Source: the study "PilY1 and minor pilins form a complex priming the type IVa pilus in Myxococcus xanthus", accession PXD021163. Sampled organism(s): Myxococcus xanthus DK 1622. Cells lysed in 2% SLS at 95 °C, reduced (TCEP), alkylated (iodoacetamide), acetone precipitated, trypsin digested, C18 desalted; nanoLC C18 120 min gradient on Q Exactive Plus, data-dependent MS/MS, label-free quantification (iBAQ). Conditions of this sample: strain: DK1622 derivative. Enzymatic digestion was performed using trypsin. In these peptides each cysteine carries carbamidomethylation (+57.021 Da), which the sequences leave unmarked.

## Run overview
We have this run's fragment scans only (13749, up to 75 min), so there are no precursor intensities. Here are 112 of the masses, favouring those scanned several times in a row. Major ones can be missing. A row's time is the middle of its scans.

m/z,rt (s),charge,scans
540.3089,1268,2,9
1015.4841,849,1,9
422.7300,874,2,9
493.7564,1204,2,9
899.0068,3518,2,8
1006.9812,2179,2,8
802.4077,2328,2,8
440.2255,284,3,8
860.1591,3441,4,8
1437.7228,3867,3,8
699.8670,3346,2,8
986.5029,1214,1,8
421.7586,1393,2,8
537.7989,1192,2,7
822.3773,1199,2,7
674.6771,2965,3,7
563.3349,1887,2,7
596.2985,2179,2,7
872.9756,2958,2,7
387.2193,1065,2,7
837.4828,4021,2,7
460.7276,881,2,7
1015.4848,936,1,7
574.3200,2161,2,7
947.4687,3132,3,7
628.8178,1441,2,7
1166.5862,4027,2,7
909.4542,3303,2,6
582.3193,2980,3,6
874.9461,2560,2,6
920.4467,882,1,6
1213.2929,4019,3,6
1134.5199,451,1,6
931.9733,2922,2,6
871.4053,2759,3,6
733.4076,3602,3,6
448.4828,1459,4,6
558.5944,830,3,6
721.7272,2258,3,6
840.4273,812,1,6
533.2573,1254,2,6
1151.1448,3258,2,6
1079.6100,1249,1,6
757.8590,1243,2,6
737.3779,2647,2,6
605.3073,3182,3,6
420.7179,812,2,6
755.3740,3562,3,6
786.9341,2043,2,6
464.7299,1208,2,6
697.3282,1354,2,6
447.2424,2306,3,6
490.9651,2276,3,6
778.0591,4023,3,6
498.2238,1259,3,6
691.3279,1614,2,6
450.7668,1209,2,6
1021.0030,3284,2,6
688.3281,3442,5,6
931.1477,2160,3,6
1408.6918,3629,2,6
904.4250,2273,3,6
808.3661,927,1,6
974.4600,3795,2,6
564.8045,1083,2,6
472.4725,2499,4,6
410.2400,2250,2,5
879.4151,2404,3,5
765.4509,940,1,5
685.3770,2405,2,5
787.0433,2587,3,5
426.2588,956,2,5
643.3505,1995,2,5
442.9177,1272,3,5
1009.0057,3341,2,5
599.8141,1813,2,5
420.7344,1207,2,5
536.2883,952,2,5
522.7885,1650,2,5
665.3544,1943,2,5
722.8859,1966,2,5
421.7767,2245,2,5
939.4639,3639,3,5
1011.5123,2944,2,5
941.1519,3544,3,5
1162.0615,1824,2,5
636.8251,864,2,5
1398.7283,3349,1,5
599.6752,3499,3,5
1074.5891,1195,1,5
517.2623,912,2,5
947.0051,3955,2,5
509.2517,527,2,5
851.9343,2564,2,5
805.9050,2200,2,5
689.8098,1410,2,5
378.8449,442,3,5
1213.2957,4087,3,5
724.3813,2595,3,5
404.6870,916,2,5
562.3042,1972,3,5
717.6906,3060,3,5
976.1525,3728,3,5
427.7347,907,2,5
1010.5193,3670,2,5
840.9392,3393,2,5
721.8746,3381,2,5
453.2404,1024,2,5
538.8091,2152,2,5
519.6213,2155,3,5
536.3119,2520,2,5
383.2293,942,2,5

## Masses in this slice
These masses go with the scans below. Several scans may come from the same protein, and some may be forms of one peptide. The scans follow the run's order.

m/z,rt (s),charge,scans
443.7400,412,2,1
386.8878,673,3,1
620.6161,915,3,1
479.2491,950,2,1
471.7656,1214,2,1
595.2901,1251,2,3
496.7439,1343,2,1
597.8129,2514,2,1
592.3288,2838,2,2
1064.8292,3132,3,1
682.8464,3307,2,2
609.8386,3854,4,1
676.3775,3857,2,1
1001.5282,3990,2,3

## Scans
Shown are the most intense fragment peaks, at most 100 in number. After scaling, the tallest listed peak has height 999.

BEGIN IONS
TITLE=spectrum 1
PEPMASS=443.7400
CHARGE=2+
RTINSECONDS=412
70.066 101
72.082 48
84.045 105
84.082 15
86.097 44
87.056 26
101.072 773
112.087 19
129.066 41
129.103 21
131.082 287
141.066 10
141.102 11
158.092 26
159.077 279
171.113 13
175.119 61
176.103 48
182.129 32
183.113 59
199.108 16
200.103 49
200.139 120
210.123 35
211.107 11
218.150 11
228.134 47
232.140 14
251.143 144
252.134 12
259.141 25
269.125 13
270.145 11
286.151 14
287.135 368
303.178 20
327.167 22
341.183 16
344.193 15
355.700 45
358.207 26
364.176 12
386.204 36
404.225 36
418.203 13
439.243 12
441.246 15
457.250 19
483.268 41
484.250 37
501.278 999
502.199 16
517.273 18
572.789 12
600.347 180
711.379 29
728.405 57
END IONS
Peptide candidates:
  SAQVPTAGR (very strong, 99%)
Assigned peaks: 70.07 (imm. P); 72.08 (imm. V); 84.05 (imm. Q-NH3); 101.07 (imm. Q); 112.09 (imm. R-NH3); 129.07 (internal-AG); 131.08 (a2+); 141.07 (b2-H2O+); 158.09 (y1-NH3+); 159.08 (b2+); 171.11 (internal-PT-CO); 175.12 (y1+); 199.11 (internal-PT); 200.10 (internal-AQ); 200.14 (internal-QV-CO); 228.13 (internal-QV); 232.14 (y2+); 251.14 (y5++); 252.13 (internal-PTA-H2O); 259.14 (a3+); 269.13 (b3-H2O+); 270.15 (internal-PTA); 286.15 (y3-NH3+); 287.14 (b3+); 303.18 (y3+); 327.17 (internal-PTAG); 355.70 (y7-H2O++); 358.21 (a4+); 386.20 (b4+); 404.23 (y4+); 483.27 (y5-H2O+); 484.25 (y5-NH3+); 501.28 (y5+); 600.35 (y6+); 711.38 (y7-NH3+); 728.41 (y7+)

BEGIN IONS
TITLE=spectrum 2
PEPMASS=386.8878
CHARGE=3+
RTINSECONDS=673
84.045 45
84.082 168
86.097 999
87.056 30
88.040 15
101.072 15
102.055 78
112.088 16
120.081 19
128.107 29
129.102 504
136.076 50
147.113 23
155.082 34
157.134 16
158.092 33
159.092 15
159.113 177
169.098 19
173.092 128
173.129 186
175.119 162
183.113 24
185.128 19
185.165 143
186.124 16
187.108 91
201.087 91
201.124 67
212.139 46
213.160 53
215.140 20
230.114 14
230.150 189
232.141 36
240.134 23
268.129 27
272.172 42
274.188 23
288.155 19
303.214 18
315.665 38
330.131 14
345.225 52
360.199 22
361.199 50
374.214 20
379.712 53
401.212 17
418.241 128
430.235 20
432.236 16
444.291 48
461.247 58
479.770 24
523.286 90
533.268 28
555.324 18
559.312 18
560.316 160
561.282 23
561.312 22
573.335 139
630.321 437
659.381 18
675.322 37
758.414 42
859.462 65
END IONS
Peptide candidates:
  ISVTKPDGSVR (very strong, 99%)
Assigned peaks: 84.08 (imm. K-NH3); 86.10 (imm. L/I); 88.04 (imm. D); 112.09 (imm. R-NH3); 158.09 (y1-NH3+); 159.11 (internal-SV-CO); 169.10 (internal-SV-H2O); 173.13 (a2+); 175.12 (y1+); 183.11 (b2-H2O+); 187.11 (internal-SV); 201.12 (b2+); 212.14 (internal-TK-H2O); 230.15 (internal-TK); 274.19 (y2+); 288.16 (internal-SVT); 315.67 (y6++); 379.71 (y7++); 401.21 (y4-NH3+); 418.24 (y4+); 430.24 (y8++); 479.77 (y9++); 523.29 (y10++); 533.27 (y5+); 630.32 (y6+); 758.41 (y7+); 859.46 (y8+)
Another precursor seems to contribute: LVVTANR, charge 2, m/z 386.74; its peaks: 213.16 (b2+); 360.20 (y3+); 461.25 (y4+); 560.32 (y5+); 659.38 (y6+)

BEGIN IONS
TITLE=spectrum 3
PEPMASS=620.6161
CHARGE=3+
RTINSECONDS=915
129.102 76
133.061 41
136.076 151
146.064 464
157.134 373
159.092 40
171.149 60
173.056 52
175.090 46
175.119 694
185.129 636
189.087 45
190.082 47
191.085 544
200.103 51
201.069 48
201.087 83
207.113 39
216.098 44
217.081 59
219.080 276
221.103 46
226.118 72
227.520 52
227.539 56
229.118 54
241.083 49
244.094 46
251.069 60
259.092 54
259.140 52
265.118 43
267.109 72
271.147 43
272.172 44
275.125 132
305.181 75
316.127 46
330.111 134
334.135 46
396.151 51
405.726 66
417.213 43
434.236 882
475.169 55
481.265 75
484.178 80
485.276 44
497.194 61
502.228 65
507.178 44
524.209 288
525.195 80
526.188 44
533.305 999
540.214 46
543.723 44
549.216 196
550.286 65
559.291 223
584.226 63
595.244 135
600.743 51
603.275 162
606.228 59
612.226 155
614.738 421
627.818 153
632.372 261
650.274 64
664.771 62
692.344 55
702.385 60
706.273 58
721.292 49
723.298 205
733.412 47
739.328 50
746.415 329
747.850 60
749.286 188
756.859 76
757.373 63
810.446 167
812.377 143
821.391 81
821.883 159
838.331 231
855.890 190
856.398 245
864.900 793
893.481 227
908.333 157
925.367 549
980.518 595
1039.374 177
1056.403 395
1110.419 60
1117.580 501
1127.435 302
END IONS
Peptide candidates:
  MSEEEHHSFNVVGTTR (very strong, 99%)
Assigned peaks: 175.12 (y1+); 189.09 (internal-SE-CO); 191.09 (a2+); 201.07 (b2-H2O+); 217.08 (internal-SE); 219.08 (b2+); 241.08 (internal-EE-H2O); 259.09 (internal-EE); 259.14 (y2-NH3+); 267.11 (internal-EH); 275.13 (internal-HH); 330.11 (b3-H2O+); 396.15 (internal-EEH); 417.21 (y4-NH3+); 434.24 (y4+); 475.17 (internal-SEEE); 484.18 (b8++); 525.20 (internal-EEEH); 533.31 (y5+); 550.29 (y10-H2O++); 559.29 (y10++); 606.23 (b10-NH3++); 614.74 (b10++); 627.82 (y11++); 632.37 (y6+); 692.34 (y12++); 746.42 (y7+); 747.85 (y13-H2O++); 756.86 (y13++); 812.38 (y14-H2O++); 821.39 (y14++); 855.89 (y15-H2O++); 856.40 (y15-H2O++ 13C); 864.90 (y15++); 893.48 (y8+); 980.52 (y9+); 1117.58 (y10+)

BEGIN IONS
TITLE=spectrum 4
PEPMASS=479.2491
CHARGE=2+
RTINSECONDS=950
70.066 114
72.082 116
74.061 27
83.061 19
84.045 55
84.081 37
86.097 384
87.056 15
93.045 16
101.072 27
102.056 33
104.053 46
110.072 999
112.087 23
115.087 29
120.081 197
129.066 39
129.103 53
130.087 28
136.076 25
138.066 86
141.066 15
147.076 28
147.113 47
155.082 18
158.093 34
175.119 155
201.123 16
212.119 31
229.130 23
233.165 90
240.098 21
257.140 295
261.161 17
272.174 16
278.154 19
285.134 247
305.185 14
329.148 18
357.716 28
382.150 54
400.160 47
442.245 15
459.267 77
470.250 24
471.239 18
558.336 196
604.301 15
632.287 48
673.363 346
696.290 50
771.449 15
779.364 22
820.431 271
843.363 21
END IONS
Peptide candidates:
  HFDVGGVAR (very strong, 99%)
Assigned peaks: 72.08 (imm. V); 110.07 (imm. H); 112.09 (imm. R-NH3); 120.08 (imm. F); 158.09 (y1-NH3+); 175.12 (y1+); 229.13 (y2-NH3+); 257.14 (a2+); 285.13 (b2+); 329.15 (internal-DVGG); 382.15 (b3-H2O+); 400.16 (b3+); 442.25 (y5-NH3+); 459.27 (y5+); 558.34 (y6+); 673.36 (y7+); 820.43 (y8+)

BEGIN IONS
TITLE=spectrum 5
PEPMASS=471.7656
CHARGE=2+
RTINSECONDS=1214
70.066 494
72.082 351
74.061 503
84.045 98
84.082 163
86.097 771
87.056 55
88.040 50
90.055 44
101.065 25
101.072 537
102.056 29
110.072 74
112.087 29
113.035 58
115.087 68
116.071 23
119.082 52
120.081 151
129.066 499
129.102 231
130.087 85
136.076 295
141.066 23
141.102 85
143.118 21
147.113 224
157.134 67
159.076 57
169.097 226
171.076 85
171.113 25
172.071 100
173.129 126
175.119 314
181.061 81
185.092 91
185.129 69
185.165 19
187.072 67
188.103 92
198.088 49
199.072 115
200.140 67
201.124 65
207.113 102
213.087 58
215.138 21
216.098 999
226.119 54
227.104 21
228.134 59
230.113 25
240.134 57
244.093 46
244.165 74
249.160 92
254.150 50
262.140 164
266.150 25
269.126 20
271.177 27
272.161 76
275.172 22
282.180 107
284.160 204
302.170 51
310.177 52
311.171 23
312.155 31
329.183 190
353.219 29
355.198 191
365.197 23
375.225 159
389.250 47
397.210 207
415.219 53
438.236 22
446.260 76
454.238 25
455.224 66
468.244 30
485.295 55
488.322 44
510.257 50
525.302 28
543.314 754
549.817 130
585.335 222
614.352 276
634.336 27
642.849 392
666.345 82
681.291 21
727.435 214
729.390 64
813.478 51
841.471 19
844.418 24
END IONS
Peptide candidates:
  TNLAPALDK (very strong, 99%)
Assigned peaks: 70.07 (imm. P); 74.06 (a1+); 84.08 (imm. K-NH3); 86.10 (imm. L/I); 87.06 (imm. N); 88.04 (imm. D); 129.10 (y1-H2O+); 130.09 (y1-NH3+); 141.10 (internal-AP-CO); 147.11 (y1+); 157.13 (internal-LA-CO); 169.10 (internal-AP); 185.13 (internal-LA); 188.10 (a2+); 198.09 (b2-H2O+); 199.07 (b2-NH3+); 200.14 (internal-NL-CO); 216.10 (b2+); 228.13 (internal-NL); 240.13 (internal-APA); 262.14 (y2+); 272.16 (y5++); 282.18 (internal-LAP); 311.17 (b3-H2O+); 312.16 (b3-NH3+); 329.18 (b3+); 353.22 (internal-LAPA); 375.23 (y3+); 397.21 (internal-PALD); 446.26 (y4+); 525.30 (y5-H2O+); 543.31 (y5+); 614.35 (y6+); 727.44 (y7+); 841.47 (y8+)

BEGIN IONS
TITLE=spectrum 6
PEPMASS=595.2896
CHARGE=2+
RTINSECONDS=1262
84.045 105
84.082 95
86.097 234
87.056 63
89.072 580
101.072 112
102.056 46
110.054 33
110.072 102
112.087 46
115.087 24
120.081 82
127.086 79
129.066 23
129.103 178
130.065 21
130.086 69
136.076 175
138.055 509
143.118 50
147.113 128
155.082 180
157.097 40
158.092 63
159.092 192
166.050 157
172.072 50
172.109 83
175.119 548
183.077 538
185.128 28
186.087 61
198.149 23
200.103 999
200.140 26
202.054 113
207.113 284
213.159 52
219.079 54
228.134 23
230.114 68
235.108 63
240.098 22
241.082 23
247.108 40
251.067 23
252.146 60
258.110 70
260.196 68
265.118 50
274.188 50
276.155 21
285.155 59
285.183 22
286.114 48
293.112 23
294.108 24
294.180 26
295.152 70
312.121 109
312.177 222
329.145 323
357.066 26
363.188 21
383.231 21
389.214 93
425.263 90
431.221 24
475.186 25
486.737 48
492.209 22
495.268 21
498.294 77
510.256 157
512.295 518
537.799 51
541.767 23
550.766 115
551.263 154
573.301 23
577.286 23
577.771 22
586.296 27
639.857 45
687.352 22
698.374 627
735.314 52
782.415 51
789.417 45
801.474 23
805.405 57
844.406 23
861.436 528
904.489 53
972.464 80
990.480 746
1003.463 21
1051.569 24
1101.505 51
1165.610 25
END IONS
Peptide candidates:
  AQEYWSIHR (very strong, 99%)
Assigned peaks: 84.05 (imm. E-H2O); 86.10 (imm. L/I); 101.07 (imm. Q); 102.06 (imm. E); 110.07 (imm. H); 112.09 (imm. R-NH3); 136.08 (imm. Y); 158.09 (y1-NH3+); 159.09 (imm. W); 172.11 (a2+); 175.12 (y1+); 183.08 (b2-NH3+); 200.10 (b2+); 230.11 (internal-QE-CO); 240.10 (internal-QE-H2O); 258.11 (internal-QE); 265.12 (internal-EY-CO); 293.11 (internal-EY); 295.15 (y2-NH3+); 312.12 (b3-NH3+); 312.18 (y2+); 329.15 (b3+); 425.26 (y3+); 431.22 (y6++); 475.19 (b4-NH3+); 486.74 (y7-H2O++); 492.21 (b4+); 495.27 (y4-NH3+); 512.30 (y4+); 550.77 (y8-H2O++); 551.26 (y8-NH3++); 698.37 (y5+); 844.41 (y6-NH3+); 861.44 (y6+); 972.46 (y7-H2O+); 990.48 (y7+); 1101.51 (y8-NH3+)

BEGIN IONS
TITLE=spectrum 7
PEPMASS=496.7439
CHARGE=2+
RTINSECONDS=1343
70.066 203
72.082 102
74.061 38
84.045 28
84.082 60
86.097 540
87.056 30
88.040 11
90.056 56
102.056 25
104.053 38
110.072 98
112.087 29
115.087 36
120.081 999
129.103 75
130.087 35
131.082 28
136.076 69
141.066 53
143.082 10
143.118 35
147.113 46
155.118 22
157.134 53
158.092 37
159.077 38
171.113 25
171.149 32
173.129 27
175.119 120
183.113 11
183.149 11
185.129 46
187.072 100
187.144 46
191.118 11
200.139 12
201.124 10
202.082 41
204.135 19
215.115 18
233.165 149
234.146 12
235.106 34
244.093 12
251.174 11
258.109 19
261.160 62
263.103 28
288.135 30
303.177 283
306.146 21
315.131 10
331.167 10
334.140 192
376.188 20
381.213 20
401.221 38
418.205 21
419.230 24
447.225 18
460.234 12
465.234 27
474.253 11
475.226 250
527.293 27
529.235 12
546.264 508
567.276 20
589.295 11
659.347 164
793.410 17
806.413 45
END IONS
Peptide candidates:
  ADFLAGDAGR (very strong, 99%)
Assigned peaks: 86.10 (imm. L/I); 88.04 (imm. D); 112.09 (imm. R-NH3); 120.08 (imm. F); 157.13 (internal-LA-CO); 158.09 (y1-NH3+); 159.08 (a2+); 175.12 (y1+); 185.13 (internal-LA); 187.07 (b2+); 215.12 (y2-NH3+); 233.17 (internal-FL-CO); 235.11 (internal-DF-CO); 244.09 (internal-AGD); 261.16 (internal-FL); 263.10 (internal-DF); 303.18 (y3+); 306.15 (a3+); 315.13 (internal-AGDA); 334.14 (b3+); 376.19 (internal-DFL); 418.21 (y4+); 419.23 (a4+); 447.23 (b4+); 475.23 (y5+); 529.24 (y6-NH3+); 546.26 (y6+); 659.35 (y7+); 806.41 (y8+)

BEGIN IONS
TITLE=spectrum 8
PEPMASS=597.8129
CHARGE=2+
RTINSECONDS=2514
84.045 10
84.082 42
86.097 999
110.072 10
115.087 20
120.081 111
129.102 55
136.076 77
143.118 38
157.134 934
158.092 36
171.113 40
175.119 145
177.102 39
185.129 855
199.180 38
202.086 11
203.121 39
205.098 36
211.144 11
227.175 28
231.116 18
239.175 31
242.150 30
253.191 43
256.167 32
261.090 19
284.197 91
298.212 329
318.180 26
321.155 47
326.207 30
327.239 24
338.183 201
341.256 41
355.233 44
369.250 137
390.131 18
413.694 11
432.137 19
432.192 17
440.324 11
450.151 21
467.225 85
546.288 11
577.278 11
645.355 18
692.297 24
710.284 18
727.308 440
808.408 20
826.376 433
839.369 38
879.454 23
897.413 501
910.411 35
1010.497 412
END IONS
Peptide candidates:
  AILAVMEEYR (very strong, 99%)
Assigned peaks: 84.05 (imm. E-H2O); 86.10 (imm. L/I); 136.08 (imm. Y); 143.12 (internal-AV-CO); 157.13 (a2+); 158.09 (y1-NH3+); 171.11 (internal-AV); 175.12 (y1+); 185.13 (b2+); 199.18 (internal-IL-CO); 203.12 (internal-VM-CO); 227.18 (internal-IL); 231.12 (internal-VM); 261.09 (internal-ME); 284.20 (internal-LAV); 298.21 (b3+); 321.16 (y2-NH3+); 338.18 (y2+); 341.26 (a4+); 369.25 (b4+); 390.13 (internal-MEE); 413.69 (y6++); 467.23 (y3+); 710.28 (y5-NH3+); 727.31 (y5+); 826.38 (y6+); 897.41 (y7+); 1010.50 (y8+)

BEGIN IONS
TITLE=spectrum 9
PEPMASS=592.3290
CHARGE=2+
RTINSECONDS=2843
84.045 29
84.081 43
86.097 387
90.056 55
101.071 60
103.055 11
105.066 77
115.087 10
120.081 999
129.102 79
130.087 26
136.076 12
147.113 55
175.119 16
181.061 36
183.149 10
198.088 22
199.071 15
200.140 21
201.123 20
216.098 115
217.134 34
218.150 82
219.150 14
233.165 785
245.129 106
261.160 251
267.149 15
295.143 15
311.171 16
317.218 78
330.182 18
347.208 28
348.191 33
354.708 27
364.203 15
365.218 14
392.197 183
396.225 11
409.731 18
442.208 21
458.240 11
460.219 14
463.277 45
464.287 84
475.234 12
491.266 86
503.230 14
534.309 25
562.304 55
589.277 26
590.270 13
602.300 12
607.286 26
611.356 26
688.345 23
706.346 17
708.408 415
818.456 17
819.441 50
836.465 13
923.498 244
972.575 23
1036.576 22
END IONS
Peptide candidates:
  FLSQPFFVAK (very strong, 99%)
Assigned peaks: 84.05 (imm. Q-NH3); 84.08 (imm. K-NH3); 86.10 (imm. L/I); 101.07 (imm. Q); 120.08 (imm. F); 129.10 (y1-H2O+); 130.09 (y1-NH3+); 147.11 (y1+); 198.09 (internal-SQ-H2O); 200.14 (y2-H2O+); 201.12 (y2-NH3+); 216.10 (internal-SQ); 217.13 (internal-PF-CO); 218.15 (y2+); 233.17 (a2+); 245.13 (internal-PF); 261.16 (b2+); 267.15 (internal-FF-CO); 295.14 (internal-FF); 317.22 (y3+); 330.18 (b3-H2O+); 348.19 (b3+); 354.71 (y6++); 392.20 (internal-PFF); 458.24 (b4-H2O+); 460.22 (internal-SQPF); 464.29 (y4+); 491.27 (internal-PFFV); 562.30 (internal-PFFVA); 611.36 (y5+); 708.41 (y6+); 819.44 (y7-NH3+); 836.47 (y7+); 923.50 (y8+); 1036.58 (y9+)

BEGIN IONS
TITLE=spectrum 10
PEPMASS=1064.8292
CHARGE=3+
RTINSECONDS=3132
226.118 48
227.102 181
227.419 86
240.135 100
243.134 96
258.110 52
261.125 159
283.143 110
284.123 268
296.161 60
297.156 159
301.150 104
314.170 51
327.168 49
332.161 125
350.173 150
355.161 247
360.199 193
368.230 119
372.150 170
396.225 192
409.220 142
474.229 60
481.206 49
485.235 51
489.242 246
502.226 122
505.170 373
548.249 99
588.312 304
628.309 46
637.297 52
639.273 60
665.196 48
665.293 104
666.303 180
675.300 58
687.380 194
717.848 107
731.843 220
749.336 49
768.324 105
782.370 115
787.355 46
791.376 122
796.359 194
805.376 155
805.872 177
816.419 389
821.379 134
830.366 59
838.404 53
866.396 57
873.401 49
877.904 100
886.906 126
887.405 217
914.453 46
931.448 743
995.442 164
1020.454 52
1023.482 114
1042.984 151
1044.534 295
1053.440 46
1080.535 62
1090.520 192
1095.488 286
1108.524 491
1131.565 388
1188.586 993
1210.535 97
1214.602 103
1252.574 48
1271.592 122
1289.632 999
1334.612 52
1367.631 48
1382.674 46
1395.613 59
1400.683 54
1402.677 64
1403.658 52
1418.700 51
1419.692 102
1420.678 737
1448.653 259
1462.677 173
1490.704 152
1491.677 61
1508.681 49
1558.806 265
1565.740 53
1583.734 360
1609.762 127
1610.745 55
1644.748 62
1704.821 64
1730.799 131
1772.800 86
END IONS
Peptide candidates:
  EIAEGKHDDIPEGAFYMTGSIDEVVENAR (very strong, 99%)
Assigned peaks: 227.10 (internal-PE); 243.13 (b2+); 258.11 (internal-AEG); 284.12 (internal-PEG); 296.16 (b3-H2O+); 314.17 (b3+); 355.16 (internal-PEGA); 360.20 (y3+); 481.21 (internal-HDDI); 489.24 (y4+); 502.23 (internal-PEGAF); 588.31 (y5+); 665.29 (internal-PEGAFY); 687.38 (y6+); 731.84 (b14++); 805.38 (b15++); 805.87 (b15++ 13C); 816.42 (y7+); 877.90 (b16-H2O++); 886.91 (b16++); 887.41 (b16++ 13C); 931.45 (y8+); 995.44 (b9+); 1042.98 (y19++); 1044.53 (y9+); 1080.54 (a10+); 1090.52 (b10-H2O+); 1108.52 (b10+); 1131.57 (y10+); 1188.59 (y11+); 1289.63 (y12+); 1334.61 (b12+); 1402.68 (y13-H2O+); 1403.66 (y13-NH3+); 1420.68 (y13+); 1462.68 (b14+); 1565.74 (y14-H2O+); 1583.73 (y14+); 1609.76 (b15+); 1730.80 (y15+); 1772.80 (b16+)

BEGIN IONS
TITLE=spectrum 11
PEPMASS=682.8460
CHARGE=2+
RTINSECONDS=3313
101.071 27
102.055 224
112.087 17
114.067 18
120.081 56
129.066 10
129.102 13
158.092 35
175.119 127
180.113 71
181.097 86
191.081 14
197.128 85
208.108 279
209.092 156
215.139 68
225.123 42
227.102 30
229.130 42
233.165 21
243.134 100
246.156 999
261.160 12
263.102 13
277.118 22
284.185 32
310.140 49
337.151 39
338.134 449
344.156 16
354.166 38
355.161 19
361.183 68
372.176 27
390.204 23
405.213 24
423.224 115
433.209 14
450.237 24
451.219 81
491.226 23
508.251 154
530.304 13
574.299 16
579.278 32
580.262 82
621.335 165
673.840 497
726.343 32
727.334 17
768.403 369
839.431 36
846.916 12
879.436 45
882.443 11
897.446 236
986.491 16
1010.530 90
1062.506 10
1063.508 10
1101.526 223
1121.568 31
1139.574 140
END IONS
Peptide candidates:
  QPELEFIFDAR (very strong, 99%)
Assigned peaks: 101.07 (a1+); 102.06 (imm. E); 112.09 (imm. R-NH3); 120.08 (imm. F); 158.09 (y1-NH3+); 175.12 (y1+); 208.11 (b2-H2O+); 209.09 (b2-NH3+); 215.14 (internal-EL-CO); 225.12 (internal-EL-H2O); 227.10 (internal-PE); 229.13 (y2-NH3+); 233.17 (internal-FI-CO); 243.13 (internal-EL); 246.16 (y2+); 261.16 (internal-FI); 263.10 (internal-FD); 277.12 (internal-EF); 337.15 (b3-H2O+); 338.13 (b3-NH3+); 344.16 (y3-NH3+); 354.17 (internal-ELE-H2O); 355.16 (b3+); 361.18 (y3+); 372.18 (internal-ELE); 390.20 (internal-LEF); 450.24 (b4-H2O+); 451.22 (b4-NH3+); 491.23 (y4-NH3+); 508.25 (y4+); 579.28 (b5-H2O+); 580.26 (b5-NH3+); 621.34 (y5+); 673.84 (p-H2O++); 726.34 (b6-H2O+); 727.33 (b6-NH3+); 768.40 (y6+); 839.43 (b7-H2O+); 879.44 (y7-H2O+); 897.45 (y7+); 986.49 (b8-H2O+); 1010.53 (y8+); 1101.53 (b9-H2O+); 1121.57 (y9-H2O+); 1139.57 (y9+)

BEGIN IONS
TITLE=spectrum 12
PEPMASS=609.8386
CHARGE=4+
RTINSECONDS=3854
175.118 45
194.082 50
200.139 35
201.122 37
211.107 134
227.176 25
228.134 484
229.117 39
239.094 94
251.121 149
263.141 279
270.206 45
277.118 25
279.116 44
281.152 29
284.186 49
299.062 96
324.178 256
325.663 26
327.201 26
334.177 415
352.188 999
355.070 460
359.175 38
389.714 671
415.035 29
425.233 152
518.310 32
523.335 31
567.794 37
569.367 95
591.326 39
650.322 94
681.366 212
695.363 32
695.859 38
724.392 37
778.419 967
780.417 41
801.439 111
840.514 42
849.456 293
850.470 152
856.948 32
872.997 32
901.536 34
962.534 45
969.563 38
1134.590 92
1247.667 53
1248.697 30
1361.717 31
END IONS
Peptide candidates:
  VQMFETGIKVIDLLAPYTRGGK (strong, 90%)
Assigned peaks: 200.14 (a2+); 201.12 (internal-ID-CO); 211.11 (b2-NH3+); 227.18 (internal-LL); 228.13 (b2+); 229.12 (internal-ID); 251.12 (internal-MF-CO); 277.12 (internal-FE); 279.12 (internal-MF); 359.18 (b3+); 389.71 (y7++); 425.23 (y8++); 518.31 (y5+); 681.37 (y6+); 778.42 (y7+); 849.46 (y8+); 901.54 (y17++); 962.53 (y9+); 1361.72 (b12+)

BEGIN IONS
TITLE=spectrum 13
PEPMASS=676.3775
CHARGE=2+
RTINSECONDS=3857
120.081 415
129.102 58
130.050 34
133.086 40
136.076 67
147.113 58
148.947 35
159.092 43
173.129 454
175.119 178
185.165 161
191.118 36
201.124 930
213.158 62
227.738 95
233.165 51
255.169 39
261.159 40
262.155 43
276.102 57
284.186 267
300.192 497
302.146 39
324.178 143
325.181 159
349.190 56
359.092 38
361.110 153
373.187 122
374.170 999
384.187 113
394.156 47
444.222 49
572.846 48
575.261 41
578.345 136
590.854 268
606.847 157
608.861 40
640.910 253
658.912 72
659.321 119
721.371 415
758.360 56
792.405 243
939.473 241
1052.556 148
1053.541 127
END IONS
Peptide candidates:
  SLVLFAPFQAMK (very strong, 99%)
Assigned peaks: 120.08 (imm. F); 129.10 (y1-H2O+); 147.11 (y1+); 173.13 (a2+); 185.17 (internal-LV-CO); 201.12 (b2+); 213.16 (internal-LV); 233.17 (internal-LF-CO); 261.16 (internal-LF); 300.19 (b3+); 349.19 (y3+); 373.19 (internal-PFQ); 444.22 (internal-APFQ); 575.26 (internal-PFQAM); 721.37 (y6+); 792.41 (y7+); 939.47 (y8+); 1052.56 (y9+)

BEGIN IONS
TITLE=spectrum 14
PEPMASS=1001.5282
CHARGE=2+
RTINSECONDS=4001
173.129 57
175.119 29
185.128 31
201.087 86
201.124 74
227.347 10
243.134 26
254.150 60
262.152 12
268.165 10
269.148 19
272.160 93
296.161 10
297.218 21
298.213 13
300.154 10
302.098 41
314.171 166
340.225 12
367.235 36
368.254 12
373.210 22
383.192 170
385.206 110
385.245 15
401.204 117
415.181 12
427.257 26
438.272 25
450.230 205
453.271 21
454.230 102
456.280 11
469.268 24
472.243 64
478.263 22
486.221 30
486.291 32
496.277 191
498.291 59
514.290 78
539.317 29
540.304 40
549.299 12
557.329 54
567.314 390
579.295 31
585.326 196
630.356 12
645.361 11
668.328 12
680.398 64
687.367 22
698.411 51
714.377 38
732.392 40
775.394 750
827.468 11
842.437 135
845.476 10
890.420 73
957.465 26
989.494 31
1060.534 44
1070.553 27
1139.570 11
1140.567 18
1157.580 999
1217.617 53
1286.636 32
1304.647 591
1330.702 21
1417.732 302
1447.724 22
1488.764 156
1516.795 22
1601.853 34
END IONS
Peptide candidates:
  SIAELAIFPAVDPLDSTSR (very strong, 99%)
Assigned peaks: 173.13 (a2+); 175.12 (y1+); 185.13 (internal-IA); 201.09 (internal-AE); 201.12 (b2+); 243.13 (internal-EL); 254.15 (b3-H2O+); 262.15 (y2+); 268.17 (internal-PAV); 272.16 (b3+); 296.16 (internal-IAE-H2O); 298.21 (internal-LAI); 314.17 (internal-IAE); 373.21 (a4+); 383.19 (b4-H2O+); 385.21 (internal-AELA); 401.20 (b4+); 427.26 (internal-IAEL); 450.23 (y4+); 486.29 (a5+); 496.28 (b5-H2O+); 514.29 (b5+); 557.33 (a6+); 567.31 (b6-H2O+); 579.30 (y11++); 585.33 (b6+); 680.40 (b7-H2O+); 698.41 (b7+); 775.39 (y7+); 827.47 (b8-H2O+); 845.48 (b8+); 890.42 (y8+); 989.49 (y9+); 1060.53 (y10+); 1139.57 (y11-H2O+); 1140.57 (y11-NH3+); 1157.58 (y11+); 1286.64 (y12-H2O+); 1304.65 (y12+); 1417.73 (y13+); 1488.76 (y14+); 1601.85 (y15+)

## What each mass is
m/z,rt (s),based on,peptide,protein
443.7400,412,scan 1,SAQVPTAGR,atpD
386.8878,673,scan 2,ISVTKPDGSVR,Lipoprotein (Q1DA32)
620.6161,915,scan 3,MSEEEHHSFNVVGTTR,UDP-glucose 4-epimerase (Q1DAY8)
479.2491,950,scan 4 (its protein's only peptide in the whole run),HFDVGGVAR,Uracil phosphoribosyltransferase (Q1DG17) (rests on one peptide)
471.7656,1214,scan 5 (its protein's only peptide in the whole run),TNLAPALDK,exoD (rests on one peptide)
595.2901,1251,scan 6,AQEYWSIHR,atpD
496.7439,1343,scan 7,ADFLAGDAGR,Hydrolase (Q1DD75)
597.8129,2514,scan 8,AILAVMEEYR,Lipoprotein (Q1D9C9)
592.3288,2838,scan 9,FLSQPFFVAK,atpD
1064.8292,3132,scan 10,EIAEGKHDDIPEGAFYMTGSIDEVVENAR,atpD
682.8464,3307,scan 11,QPELEFIFDAR,Lipoprotein (Q1CYN2)
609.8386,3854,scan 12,VQMFETGIKVIDLLAPYTRGGK,atpD
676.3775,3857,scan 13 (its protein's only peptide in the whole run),SLVLFAPFQAMK,Conserved domain protein (Q1D8K9) (rests on one peptide)
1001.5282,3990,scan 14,SIAELAIFPAVDPLDSTSR,atpD

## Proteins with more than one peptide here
- Scans 1, 6, 9, 10, 12 and 14: 6 peptides of ATP synthase subunit beta (atpD, Q1CX36). These scans cover residues 2-10, 114-122, 134-155, 343-361, 418-427 and 448-476 of its 481 residues.